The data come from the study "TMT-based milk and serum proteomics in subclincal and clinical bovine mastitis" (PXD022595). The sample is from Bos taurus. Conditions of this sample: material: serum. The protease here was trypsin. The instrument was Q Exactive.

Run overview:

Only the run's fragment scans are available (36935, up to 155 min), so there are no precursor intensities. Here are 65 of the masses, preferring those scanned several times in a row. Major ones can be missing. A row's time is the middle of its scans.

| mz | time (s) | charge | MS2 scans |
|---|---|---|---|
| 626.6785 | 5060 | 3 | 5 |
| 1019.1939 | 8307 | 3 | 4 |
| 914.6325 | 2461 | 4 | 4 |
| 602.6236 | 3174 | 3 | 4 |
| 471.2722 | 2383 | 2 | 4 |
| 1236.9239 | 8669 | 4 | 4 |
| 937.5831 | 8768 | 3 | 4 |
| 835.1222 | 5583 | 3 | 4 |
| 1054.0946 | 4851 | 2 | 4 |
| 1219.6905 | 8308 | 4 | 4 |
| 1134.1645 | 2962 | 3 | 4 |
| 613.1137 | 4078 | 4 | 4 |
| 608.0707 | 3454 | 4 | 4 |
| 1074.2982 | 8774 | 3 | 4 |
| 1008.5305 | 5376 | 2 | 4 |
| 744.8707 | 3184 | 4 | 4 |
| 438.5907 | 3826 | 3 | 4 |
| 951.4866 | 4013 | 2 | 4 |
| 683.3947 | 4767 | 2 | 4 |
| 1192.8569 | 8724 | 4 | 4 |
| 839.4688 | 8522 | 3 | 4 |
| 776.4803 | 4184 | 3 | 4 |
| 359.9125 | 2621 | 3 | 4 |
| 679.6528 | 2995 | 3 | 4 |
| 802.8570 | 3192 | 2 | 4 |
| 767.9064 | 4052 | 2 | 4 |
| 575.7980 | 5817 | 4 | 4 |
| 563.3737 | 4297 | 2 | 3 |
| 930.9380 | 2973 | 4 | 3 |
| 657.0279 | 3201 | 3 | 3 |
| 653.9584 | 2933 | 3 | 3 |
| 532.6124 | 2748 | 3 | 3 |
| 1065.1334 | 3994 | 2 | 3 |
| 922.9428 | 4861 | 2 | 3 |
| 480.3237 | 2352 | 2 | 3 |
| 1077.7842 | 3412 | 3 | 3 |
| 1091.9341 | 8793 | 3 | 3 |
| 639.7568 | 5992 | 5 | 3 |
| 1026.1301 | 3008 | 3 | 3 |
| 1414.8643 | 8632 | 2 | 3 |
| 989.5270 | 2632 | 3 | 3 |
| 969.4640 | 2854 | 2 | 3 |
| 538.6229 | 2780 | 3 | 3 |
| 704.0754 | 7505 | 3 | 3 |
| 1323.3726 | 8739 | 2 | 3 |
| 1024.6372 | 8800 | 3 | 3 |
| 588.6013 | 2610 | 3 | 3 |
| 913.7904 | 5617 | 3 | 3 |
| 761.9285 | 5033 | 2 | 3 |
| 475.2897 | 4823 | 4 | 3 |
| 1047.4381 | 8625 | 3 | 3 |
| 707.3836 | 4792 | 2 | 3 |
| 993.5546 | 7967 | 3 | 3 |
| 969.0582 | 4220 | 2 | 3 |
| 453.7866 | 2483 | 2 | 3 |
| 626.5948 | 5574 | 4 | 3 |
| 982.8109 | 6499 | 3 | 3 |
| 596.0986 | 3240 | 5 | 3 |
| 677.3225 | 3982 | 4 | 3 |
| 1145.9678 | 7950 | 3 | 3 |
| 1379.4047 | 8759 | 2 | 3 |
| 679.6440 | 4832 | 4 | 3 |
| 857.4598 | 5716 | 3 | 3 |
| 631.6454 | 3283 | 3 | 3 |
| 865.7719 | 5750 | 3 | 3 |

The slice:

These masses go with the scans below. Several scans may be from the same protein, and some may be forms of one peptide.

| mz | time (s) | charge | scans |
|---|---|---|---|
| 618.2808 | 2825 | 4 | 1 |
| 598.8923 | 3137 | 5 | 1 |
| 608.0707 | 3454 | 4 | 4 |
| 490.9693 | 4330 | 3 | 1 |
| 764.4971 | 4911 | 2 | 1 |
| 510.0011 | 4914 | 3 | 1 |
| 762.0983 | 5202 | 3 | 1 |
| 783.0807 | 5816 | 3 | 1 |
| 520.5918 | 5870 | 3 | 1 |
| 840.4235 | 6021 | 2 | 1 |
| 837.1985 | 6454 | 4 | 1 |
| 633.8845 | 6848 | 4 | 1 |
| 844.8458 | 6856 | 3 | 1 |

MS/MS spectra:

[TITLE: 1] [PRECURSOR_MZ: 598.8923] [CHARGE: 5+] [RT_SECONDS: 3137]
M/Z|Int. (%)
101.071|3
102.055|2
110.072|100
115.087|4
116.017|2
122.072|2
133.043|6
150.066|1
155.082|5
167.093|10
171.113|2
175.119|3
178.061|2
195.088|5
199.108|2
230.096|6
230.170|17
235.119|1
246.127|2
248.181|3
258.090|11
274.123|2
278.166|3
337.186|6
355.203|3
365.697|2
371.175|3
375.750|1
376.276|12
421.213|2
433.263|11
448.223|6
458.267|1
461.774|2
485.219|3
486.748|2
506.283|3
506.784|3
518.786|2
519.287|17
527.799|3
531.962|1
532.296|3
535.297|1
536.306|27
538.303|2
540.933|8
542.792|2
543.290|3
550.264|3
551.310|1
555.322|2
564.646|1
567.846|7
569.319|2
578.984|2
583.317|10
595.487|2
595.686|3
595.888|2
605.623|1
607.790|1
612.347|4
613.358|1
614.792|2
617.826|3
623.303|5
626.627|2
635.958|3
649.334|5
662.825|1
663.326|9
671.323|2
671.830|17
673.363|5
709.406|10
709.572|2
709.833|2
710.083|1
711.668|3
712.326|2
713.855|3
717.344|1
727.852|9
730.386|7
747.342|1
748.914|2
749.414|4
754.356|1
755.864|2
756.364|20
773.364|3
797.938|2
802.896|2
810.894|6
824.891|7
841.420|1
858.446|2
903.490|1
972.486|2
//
Suggested sequence: (+229.16)-YK(+229.16)DGDQC(+57.02)EGHPC(+57.02)LNQGHC(+57.02)K(+229.16) (99%)
Protein: Coagulation factor X (F10, P00743)
Peak annotations: 101.071 (Q immonium), 102.055 (E immonium), 110.072 (H immonium), 133.043 (C(cam) immonium), 167.093 (int GH-CO), 195.088 (int GH), 230.096 (int PC(+57.02)-CO), 230.170 (whole tag), 235.119 (int HP), 246.127 (int C(+57.02)L-CO), 258.090 (int PC(+57.02)), 274.123 (int C(+57.02)L), 337.186 (y3(2+)), 365.697 (y4(2+)), 371.175 (int PC(+57.02)L), 375.750 (b2(2+)), 376.276 (y1), 421.213 (y5-NH3(2+)), 433.263 (b3(2+)), 448.223 (y9(3+)), 461.774 (b4(2+)), 485.219 (int PC(+57.02)LN), 486.748 (y6(2+)), 519.287 (b5(2+)), 536.306 (y2), 543.290 (y7(2+)), 550.264 (b10(3+)), 583.317 (b6(2+)), 595.487 (parent-NH3(5+)), 595.686 (parent-NH3(5+) iso1), 595.888 (parent-NH3(5+) iso2), 614.792 (y8-NH3(2+)), 623.303 (y8(2+)), 635.958 (b12(3+)), 663.326 (b7(2+)), 671.830 (y9(2+)), 673.363 (y3), 711.668 (b14(3+)), 727.852 (b8(2+)), 730.386 (y4), 754.356 (b15(3+)), 756.364 (b9(2+)), 773.364 (b16(3+)), 824.891 (b10(2+)), 841.420 (y5-NH3), 858.446 (y5), 972.486 (y6)

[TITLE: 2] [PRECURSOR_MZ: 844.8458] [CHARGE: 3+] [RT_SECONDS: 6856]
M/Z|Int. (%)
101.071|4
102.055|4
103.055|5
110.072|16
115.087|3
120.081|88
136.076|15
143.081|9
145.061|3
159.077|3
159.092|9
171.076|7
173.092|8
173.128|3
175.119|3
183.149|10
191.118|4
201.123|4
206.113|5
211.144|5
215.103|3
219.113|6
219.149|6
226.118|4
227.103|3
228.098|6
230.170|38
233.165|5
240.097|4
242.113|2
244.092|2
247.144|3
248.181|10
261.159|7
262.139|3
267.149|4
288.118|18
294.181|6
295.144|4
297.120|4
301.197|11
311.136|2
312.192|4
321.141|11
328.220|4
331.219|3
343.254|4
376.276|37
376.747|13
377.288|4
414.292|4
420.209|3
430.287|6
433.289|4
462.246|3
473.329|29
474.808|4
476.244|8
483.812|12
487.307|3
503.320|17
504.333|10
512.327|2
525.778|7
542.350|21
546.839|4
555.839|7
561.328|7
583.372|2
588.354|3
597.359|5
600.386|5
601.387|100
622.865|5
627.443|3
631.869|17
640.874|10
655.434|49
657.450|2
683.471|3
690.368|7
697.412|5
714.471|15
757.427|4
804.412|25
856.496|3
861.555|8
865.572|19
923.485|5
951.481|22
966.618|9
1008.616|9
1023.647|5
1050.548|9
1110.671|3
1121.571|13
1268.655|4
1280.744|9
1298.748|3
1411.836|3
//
Suggested sequence: (+229.16)-IAQLPLTGSTSIIFFLPQK(+229.16) (99%)
Protein: Pigment epithelium-derived factor (SERPINF1, Q95121)
Peak annotations: 101.071 (Q immonium), 120.081 (F immonium), 145.061 (int GS), 159.077 (int TG), 173.128 (int SI-CO), 183.149 (int LP-CO), 201.123 (int SI), 211.144 (int LP), 226.118 (int PQ), 230.170 (whole tag), 233.165 (int IF-CO), 261.159 (int IF), 267.149 (int FF-CO), 294.181 (int PLT-H2O), 295.144 (int FF), 301.197 (y3(2+)), 312.192 (int PLT), 343.254 (b1), 376.276 (y1), 414.292 (b2), 487.307 (y2-NH3), 504.333 (y2), 542.350 (b3), 583.372 (y3-H2O), 601.387 (y3), 627.443 (a4), 655.434 (b4), 714.471 (y4), 865.572 (b6), 966.618 (b7), 1008.616 (y6), 1023.647 (b8), 1110.671 (b9), 1280.744 (b11-H2O), 1298.748 (b11), 1411.836 (b12)

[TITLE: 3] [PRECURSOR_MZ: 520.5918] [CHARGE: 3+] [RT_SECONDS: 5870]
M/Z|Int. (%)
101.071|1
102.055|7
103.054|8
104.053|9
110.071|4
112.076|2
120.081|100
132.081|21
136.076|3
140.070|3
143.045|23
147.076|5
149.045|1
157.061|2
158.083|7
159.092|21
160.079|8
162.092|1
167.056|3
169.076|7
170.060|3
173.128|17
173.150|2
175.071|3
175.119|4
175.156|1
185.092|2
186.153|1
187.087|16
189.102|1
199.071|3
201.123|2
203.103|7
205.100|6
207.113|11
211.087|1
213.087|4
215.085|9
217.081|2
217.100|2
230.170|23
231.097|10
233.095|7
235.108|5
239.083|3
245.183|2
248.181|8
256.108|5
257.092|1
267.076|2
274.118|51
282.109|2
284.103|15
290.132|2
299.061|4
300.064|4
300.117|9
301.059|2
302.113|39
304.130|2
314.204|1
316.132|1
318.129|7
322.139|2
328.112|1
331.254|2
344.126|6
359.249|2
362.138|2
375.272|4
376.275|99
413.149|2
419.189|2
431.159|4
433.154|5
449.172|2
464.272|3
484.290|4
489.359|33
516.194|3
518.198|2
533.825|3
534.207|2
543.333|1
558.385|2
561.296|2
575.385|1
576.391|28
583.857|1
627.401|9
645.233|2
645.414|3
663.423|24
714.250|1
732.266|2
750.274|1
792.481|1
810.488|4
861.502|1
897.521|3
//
Suggested sequence: DWMTESFSSLK(+229.16) (99%)
Protein: Apolipoprotein C-III (APOC3, P19035)
Peak annotations: 102.055 (E immonium), 104.053 (M immonium), 120.081 (F immonium), 147.076 (int SS-CO), 157.061 (int SS-H2O), 159.092 (W immonium), 173.128 (int SL-CO), 175.071 (int SS), 199.071 (int ES-H2O), 201.123 (int SL), 203.103 (int TE-CO), 205.100 (int MT-CO), 207.113 (int SF-CO), 213.087 (int TE-H2O), 215.085 (int MT-H2O), 217.081 (int ES), 230.170 (whole tag), 231.097 (int TE), 233.095 (int MT), 235.108 (int SF), 245.183 (y2(2+)), 274.118 (a2), 284.103 (b2-H2O), 290.132 (int WM-CO), 302.113 (b2), 304.130 (int SFS-H2O), 318.129 (int WM), 322.139 (int SFS), 344.126 (int MTE-H2O), 359.249 (y1-NH3), 362.138 (int MTE), 376.275 (y1), 433.154 (b3), 449.172 (int MTES), 489.359 (y2), 516.194 (b4-H2O), 534.207 (b4), 558.385 (y3-H2O), 576.391 (y3), 645.233 (b5-H2O), 645.414 (y4-H2O), 663.423 (y4), 732.266 (b6-H2O), 750.274 (b6), 792.481 (y5-H2O), 810.488 (y5), 897.521 (y6)

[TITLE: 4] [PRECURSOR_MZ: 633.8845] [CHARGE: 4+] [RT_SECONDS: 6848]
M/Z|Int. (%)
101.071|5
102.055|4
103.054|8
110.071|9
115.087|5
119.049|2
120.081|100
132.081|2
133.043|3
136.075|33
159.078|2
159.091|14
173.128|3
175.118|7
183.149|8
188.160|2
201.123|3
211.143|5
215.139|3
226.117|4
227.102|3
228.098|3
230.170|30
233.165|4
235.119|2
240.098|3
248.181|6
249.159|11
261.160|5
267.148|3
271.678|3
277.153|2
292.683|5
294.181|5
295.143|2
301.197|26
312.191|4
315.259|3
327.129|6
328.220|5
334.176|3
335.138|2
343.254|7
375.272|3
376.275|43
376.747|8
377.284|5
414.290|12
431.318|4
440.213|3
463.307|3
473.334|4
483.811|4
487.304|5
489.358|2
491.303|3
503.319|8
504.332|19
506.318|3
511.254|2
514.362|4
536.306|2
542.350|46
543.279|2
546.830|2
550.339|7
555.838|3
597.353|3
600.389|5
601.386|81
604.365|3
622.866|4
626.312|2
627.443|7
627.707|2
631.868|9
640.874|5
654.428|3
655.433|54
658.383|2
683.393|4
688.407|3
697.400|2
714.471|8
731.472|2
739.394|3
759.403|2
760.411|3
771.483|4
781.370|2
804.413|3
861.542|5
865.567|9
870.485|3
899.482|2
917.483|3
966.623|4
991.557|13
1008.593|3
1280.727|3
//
The same neutral mass as scan 2, in a different charge state and at about the same time. Shared peaks include scan 2's b4, b6, b7, y1, y2, y3, y3(2+) and y4.
Suggested sequence: (+229.16)-IAQLPLTGSTSIIFFLPQK(+229.16) (99%)
Protein: Pigment epithelium-derived factor (SERPINF1, Q95121)
Peak annotations: 101.071 (Q immonium), 120.081 (F immonium), 159.078 (int TG), 173.128 (int SI-CO), 183.149 (int LP-CO), 201.123 (int SI), 211.143 (int LP), 215.139 (int LT), 226.117 (int PQ), 230.170 (whole tag), 233.165 (int IF-CO), 261.160 (int IF), 267.148 (int FF-CO), 292.683 (y3-NH3(2+)), 294.181 (int PLT-H2O), 295.143 (int FF), 301.197 (y3(2+)), 312.191 (int PLT), 315.259 (a1), 343.254 (b1), 376.275 (y1), 414.290 (b2), 487.304 (y2-NH3), 504.332 (y2), 542.350 (b3), 601.386 (y3), 627.443 (a4), 655.433 (b4), 714.471 (y4), 861.542 (y5), 865.567 (b6), 966.623 (b7), 1280.727 (b11-H2O)

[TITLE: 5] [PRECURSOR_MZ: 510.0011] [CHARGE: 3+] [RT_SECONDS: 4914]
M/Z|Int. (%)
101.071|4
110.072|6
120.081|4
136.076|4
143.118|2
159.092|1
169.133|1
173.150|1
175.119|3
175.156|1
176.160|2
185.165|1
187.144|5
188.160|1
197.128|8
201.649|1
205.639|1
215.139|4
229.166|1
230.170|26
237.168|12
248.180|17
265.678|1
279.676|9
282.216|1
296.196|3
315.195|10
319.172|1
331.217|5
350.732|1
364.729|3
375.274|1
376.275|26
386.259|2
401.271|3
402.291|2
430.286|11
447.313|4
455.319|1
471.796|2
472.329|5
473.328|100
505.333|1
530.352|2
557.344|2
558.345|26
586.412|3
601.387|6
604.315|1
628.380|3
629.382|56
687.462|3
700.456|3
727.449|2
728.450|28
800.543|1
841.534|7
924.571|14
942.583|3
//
Suggested sequence: (+229.16)-TVQAVLTIPK(+229.16) (99%)
Protein: Pigment epithelium-derived factor (SERPINF1, Q95121)
Peak annotations: 101.071 (Q immonium), 187.144 (int LT-CO), 197.128 (int LT-H2O), 215.139 (int LT), 230.170 (whole tag), 237.168 (y2(2+)), 331.217 (b1), 376.275 (y1), 402.291 (a2), 430.286 (b2), 455.319 (y2-H2O), 473.328 (y2), 530.352 (a3), 558.345 (b3), 586.412 (y3), 601.387 (a4), 629.382 (b4), 687.462 (y4), 700.456 (a5), 728.450 (b5), 800.543 (y5), 841.534 (b6), 924.571 (b7-H2O), 942.583 (b7)

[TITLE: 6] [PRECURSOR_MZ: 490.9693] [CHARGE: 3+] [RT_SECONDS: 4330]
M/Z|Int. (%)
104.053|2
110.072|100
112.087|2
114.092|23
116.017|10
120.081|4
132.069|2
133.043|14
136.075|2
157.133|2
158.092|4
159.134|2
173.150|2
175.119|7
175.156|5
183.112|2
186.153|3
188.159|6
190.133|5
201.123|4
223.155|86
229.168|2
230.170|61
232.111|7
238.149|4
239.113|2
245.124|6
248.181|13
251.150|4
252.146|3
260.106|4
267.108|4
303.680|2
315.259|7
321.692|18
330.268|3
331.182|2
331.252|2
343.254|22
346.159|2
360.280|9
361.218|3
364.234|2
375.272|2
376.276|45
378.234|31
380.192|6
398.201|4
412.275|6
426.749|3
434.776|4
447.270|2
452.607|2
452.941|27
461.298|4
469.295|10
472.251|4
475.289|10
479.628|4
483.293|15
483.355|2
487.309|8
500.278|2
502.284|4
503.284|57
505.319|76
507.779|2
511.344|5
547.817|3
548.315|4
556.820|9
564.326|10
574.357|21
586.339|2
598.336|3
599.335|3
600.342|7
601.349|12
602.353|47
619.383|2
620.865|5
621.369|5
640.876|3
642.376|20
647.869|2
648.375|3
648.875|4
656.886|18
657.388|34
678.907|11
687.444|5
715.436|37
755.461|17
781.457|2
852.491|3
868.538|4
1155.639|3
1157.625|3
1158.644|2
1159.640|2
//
Suggested sequence: (+229.16)-VDPTLPLEK(+229.16) with an M+1 precursor (95%)
Protein: SH2 domain-containing adapter protein D (SHD, E1BE26)
Peak annotations: 230.170 (whole tag), 376.276 (y1), 487.309 (y2-H2O), 505.319 (y2), 642.376 (b4), 755.461 (b5), 852.491 (b6)

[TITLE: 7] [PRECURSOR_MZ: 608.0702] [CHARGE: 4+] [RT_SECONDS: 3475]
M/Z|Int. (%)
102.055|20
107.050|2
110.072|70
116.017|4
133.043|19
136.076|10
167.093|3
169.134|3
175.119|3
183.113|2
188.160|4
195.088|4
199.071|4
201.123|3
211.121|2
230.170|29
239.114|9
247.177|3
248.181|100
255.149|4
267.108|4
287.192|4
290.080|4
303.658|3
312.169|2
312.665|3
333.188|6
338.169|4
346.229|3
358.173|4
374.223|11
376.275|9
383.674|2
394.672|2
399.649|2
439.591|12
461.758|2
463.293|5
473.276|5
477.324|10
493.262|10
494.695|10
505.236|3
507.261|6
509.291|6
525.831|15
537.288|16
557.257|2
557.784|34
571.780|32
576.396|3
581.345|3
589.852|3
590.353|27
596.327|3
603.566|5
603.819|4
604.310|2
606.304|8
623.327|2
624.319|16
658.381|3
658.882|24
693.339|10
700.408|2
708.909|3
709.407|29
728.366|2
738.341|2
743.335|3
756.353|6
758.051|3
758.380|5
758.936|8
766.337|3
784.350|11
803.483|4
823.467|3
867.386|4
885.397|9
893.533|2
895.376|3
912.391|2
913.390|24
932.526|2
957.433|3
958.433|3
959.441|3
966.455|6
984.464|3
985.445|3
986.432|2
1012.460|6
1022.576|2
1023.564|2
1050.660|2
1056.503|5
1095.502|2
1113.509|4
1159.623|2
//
Suggested sequence: not identified

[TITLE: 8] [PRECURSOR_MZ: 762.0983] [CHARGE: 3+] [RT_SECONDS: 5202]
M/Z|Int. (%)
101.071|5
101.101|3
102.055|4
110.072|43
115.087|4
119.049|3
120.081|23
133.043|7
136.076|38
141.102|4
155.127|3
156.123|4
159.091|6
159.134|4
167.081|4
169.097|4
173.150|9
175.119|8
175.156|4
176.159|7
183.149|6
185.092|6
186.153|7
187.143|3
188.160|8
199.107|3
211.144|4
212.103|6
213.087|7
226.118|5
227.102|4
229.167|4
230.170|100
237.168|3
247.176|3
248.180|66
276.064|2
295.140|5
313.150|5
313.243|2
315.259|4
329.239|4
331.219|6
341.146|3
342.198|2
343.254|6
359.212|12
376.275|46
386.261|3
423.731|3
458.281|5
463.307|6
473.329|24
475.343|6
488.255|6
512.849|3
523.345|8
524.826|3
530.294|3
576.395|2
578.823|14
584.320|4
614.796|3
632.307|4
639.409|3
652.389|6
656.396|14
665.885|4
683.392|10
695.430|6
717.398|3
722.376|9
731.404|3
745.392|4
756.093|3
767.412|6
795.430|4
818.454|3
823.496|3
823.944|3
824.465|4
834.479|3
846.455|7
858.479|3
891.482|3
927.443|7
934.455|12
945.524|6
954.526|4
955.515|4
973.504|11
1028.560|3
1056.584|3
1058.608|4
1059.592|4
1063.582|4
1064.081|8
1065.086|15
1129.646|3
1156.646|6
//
Suggested sequence: (+229.16)-EEGSLLDK(+229.16)MQGYVK(+229.16) (99%)
Protein: Apolipoprotein C-III (APOC3, P19035)
Peak annotations: 101.071 (Q immonium), 102.055 (E immonium), 136.076 (Y immonium), 230.170 (whole tag), 331.219 (a1), 359.212 (b1), 376.275 (y1), 475.343 (y2), 488.255 (b2), 632.307 (b4), 656.396 (y7(2+)), 665.885 (b8(2+)), 695.430 (y4), 717.398 (a5), 731.404 (b9(2+)), 745.392 (b5), 756.093 (parent-H2O(3+)), 795.430 (b10(2+)), 823.944 (b11(2+)), 858.479 (b6), 954.526 (y6), 973.504 (b7)

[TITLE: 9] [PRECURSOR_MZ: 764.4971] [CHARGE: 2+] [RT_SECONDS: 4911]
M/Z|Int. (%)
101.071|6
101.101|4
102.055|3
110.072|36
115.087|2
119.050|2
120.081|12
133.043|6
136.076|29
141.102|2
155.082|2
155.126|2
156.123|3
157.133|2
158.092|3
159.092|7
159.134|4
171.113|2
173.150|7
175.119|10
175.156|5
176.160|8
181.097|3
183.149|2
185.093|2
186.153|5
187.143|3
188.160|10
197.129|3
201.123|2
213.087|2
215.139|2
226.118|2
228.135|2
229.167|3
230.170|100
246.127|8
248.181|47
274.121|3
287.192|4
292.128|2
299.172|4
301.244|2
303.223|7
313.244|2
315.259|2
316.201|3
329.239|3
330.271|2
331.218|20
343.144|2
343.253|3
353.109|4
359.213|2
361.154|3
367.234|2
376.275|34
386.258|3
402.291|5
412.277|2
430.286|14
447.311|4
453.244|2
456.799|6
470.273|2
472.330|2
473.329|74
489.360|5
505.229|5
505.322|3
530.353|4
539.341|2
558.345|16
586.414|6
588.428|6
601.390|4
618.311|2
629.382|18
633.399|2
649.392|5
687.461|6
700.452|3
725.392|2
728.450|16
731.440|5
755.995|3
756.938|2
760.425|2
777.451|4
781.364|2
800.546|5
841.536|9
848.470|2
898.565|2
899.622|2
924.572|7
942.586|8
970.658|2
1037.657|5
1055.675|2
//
The same neutral mass as scan 5, at another charge and at about the same time. Shared peaks include scan 5's b5, b6, b7, y1, y2, y3, y4 and y5.
Suggested sequence: (+229.16)-TVQAVLTIPK(+229.16) (99%)
Protein: Pigment epithelium-derived factor (SERPINF1, Q95121)
Peak annotations: 101.071 (Q immonium), 230.170 (whole tag), 299.172 (int VQA), 303.223 (a1), 331.218 (b1), 376.275 (y1), 402.291 (a2), 412.277 (b2-H2O), 430.286 (b2), 473.329 (y2), 530.353 (a3), 558.345 (b3), 586.414 (y3), 601.390 (a4), 629.382 (b4), 687.461 (y4), 700.452 (a5), 728.450 (b5), 800.546 (y5), 841.536 (b6), 899.622 (y6), 924.572 (b7-H2O), 942.586 (b7), 970.658 (y7), 1037.657 (b8-H2O), 1055.675 (b8)

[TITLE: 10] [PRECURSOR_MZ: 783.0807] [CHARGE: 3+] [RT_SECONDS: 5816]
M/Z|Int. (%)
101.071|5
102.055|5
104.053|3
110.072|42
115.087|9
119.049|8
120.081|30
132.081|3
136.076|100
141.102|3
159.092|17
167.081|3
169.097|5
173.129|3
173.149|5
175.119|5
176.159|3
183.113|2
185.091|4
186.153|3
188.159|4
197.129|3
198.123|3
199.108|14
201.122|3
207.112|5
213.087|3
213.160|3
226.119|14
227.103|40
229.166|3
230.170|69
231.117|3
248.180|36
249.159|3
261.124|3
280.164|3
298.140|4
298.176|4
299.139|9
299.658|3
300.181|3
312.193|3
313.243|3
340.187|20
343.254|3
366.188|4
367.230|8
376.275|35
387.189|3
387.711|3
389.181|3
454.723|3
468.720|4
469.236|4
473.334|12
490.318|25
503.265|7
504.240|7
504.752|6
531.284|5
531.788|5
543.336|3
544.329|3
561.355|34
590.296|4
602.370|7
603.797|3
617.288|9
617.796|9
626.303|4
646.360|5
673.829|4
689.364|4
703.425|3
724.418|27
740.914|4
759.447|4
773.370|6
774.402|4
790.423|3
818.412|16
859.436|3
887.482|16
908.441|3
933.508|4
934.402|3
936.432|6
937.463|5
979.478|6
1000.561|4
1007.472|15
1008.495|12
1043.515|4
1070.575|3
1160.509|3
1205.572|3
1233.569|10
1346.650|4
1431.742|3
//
Suggested sequence: no peptide assigned

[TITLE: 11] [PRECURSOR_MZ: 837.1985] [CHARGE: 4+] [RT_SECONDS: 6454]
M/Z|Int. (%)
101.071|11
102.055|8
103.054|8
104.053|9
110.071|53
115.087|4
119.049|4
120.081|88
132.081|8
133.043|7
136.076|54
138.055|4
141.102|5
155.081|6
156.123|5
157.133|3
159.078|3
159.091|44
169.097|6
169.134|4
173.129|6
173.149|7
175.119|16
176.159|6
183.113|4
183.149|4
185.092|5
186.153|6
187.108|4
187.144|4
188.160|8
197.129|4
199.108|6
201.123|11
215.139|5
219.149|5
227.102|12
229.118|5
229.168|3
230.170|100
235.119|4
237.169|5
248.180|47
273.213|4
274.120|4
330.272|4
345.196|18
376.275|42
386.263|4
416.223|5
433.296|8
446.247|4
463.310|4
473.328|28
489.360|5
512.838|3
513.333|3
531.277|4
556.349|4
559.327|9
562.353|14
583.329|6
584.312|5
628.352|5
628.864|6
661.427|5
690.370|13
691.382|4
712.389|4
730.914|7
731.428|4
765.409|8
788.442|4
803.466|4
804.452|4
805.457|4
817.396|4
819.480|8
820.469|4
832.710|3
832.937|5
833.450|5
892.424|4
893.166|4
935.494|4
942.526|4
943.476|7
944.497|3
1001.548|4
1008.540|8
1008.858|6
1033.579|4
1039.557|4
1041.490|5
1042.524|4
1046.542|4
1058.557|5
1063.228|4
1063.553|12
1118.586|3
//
Suggested sequence: (+229.16)-DWMTESFSSLK(+229.16)DYWSSFK(+229.16)GK(+229.16) (90%)
Protein: Apolipoprotein C-III (APOC3, P19035)
Peak annotations: 102.055 (E immonium), 104.053 (M immonium), 120.081 (F immonium), 136.076 (Y immonium), 159.091 (W immonium), 230.170 (whole tag), 345.196 (b1), 376.275 (y1), 433.296 (y2), 512.838 (y5(2+)), 531.277 (b2), 556.349 (y6(2+)), 562.353 (int FK(+229.16)G), 730.914 (y8(2+)), 788.442 (y9(2+)), 832.710 (parent-H2O(4+)), 832.937 (parent-NH3(4+)), 892.424 (b5), 943.476 (b12(2+))

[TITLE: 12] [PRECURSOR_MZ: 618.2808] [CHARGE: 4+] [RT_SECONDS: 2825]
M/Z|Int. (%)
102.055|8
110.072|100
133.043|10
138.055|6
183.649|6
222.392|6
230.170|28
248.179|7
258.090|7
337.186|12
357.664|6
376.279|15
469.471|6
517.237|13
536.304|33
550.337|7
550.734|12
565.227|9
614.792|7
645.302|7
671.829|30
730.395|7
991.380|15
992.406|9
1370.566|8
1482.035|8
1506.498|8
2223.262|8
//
Compared with scan 1, this peptide measures about 520.33 Da lighter. Shared peaks include scan 1's y1, y2, y3(2+), y4 and y9(2+).
Suggested sequence: (+229.16)-DGDQC(+57.02)EGHPC(+57.02)LNQGHC(+57.02)K(+229.16) (99%)
Protein: Coagulation factor X (F10, P00743)
Peak annotations: 102.055 (E immonium), 110.072 (H immonium), 133.043 (C(cam) immonium), 230.170 (whole tag), 258.090 (int PC(+57.02)), 337.186 (y3(2+)), 376.279 (y1), 517.237 (b3), 536.304 (y2), 614.792 (y8-NH3(2+)), 645.302 (b4), 671.829 (y9(2+)), 730.395 (y4), 991.380 (b7)

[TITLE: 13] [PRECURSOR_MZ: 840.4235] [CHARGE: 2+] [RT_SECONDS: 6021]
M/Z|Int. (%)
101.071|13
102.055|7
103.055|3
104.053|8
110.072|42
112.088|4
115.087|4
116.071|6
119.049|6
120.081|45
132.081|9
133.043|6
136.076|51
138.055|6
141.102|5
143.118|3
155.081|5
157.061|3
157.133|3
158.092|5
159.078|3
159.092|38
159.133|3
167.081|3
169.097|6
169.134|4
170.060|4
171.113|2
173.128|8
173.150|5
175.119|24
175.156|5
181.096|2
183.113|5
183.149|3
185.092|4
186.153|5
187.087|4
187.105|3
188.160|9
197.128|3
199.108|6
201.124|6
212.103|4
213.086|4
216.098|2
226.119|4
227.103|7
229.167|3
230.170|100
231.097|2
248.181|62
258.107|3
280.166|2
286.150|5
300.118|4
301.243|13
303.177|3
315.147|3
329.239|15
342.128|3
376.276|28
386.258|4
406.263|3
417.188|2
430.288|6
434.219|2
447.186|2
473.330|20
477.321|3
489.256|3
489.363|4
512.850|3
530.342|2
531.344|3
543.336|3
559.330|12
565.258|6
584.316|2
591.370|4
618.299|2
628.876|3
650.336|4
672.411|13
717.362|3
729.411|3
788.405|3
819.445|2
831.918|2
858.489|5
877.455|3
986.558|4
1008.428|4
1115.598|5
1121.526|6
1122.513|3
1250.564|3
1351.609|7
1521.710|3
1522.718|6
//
Suggested sequence: (+229.16)-VTEIWQEMMQR (99%)
Protein: Superoxide dismutase [Cu-Zn] (SOD3, A0AAA9TFG3)
Peak annotations: 101.071 (Q immonium), 102.055 (E immonium), 104.053 (M immonium), 112.088 (R-NH3 immonium), 158.092 (y1-NH3), 159.092 (W immonium), 175.119 (y1), 230.170 (whole tag), 286.150 (y2-NH3), 301.243 (a1), 303.177 (y2), 329.239 (b1), 417.188 (y3-NH3), 430.288 (b2), 434.219 (y3), 559.330 (b3), 565.258 (y4), 672.411 (b4), 831.918 (parent-NH3(2+)), 858.489 (b5), 986.558 (b6), 1008.428 (y7), 1115.598 (b7), 1121.526 (y8), 1250.564 (y9), 1351.609 (y10)

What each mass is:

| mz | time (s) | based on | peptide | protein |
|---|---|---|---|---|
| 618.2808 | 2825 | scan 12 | (+229.16)-DGDQC(+57.02)EGHPC(+57.02)LNQGHC(+57.02)K(+229.16) | F10 |
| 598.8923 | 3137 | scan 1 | (+229.16)-YK(+229.16)DGDQC(+57.02)EGHPC(+57.02)LNQGHC(+57.02)K(+229.16) | F10 |
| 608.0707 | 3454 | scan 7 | unassigned | - |
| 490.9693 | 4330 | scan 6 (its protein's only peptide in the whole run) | (+229.16)-VDPTLPLEK(+229.16) with an M+1 precursor | SHD (rests on one peptide) |
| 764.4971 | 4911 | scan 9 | (+229.16)-TVQAVLTIPK(+229.16) | SERPINF1 |
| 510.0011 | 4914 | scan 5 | (+229.16)-TVQAVLTIPK(+229.16) | SERPINF1 |
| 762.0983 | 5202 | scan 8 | (+229.16)-EEGSLLDK(+229.16)MQGYVK(+229.16) | APOC3 |
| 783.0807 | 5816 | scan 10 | unassigned | - |
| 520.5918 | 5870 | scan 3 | DWMTESFSSLK(+229.16) | APOC3 |
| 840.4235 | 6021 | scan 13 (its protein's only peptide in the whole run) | (+229.16)-VTEIWQEMMQR | SOD3 (rests on one peptide) |
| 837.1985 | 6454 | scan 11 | (+229.16)-DWMTESFSSLK(+229.16)DYWSSFK(+229.16)GK(+229.16) | APOC3 |
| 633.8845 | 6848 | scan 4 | (+229.16)-IAQLPLTGSTSIIFFLPQK(+229.16) | SERPINF1 |
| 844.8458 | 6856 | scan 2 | (+229.16)-IAQLPLTGSTSIIFFLPQK(+229.16) | SERPINF1 |

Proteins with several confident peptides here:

- Scans 1 and 12: 2 peptides of Coagulation factor X (F10, P00743). These scans cover residues 84-102 of its 492 residues.
- Scans 2, 4, 5 and 9: 2 peptides of Pigment epithelium-derived factor (SERPINF1, Q95121). These scans cover residues 261-279 and 305-314 of its 416 residues.
- Scans 3, 8 and 11: 3 peptides of Apolipoprotein C-III (APOC3, P19035). These scans cover residues 24-37 and 61-80 of its 96 residues.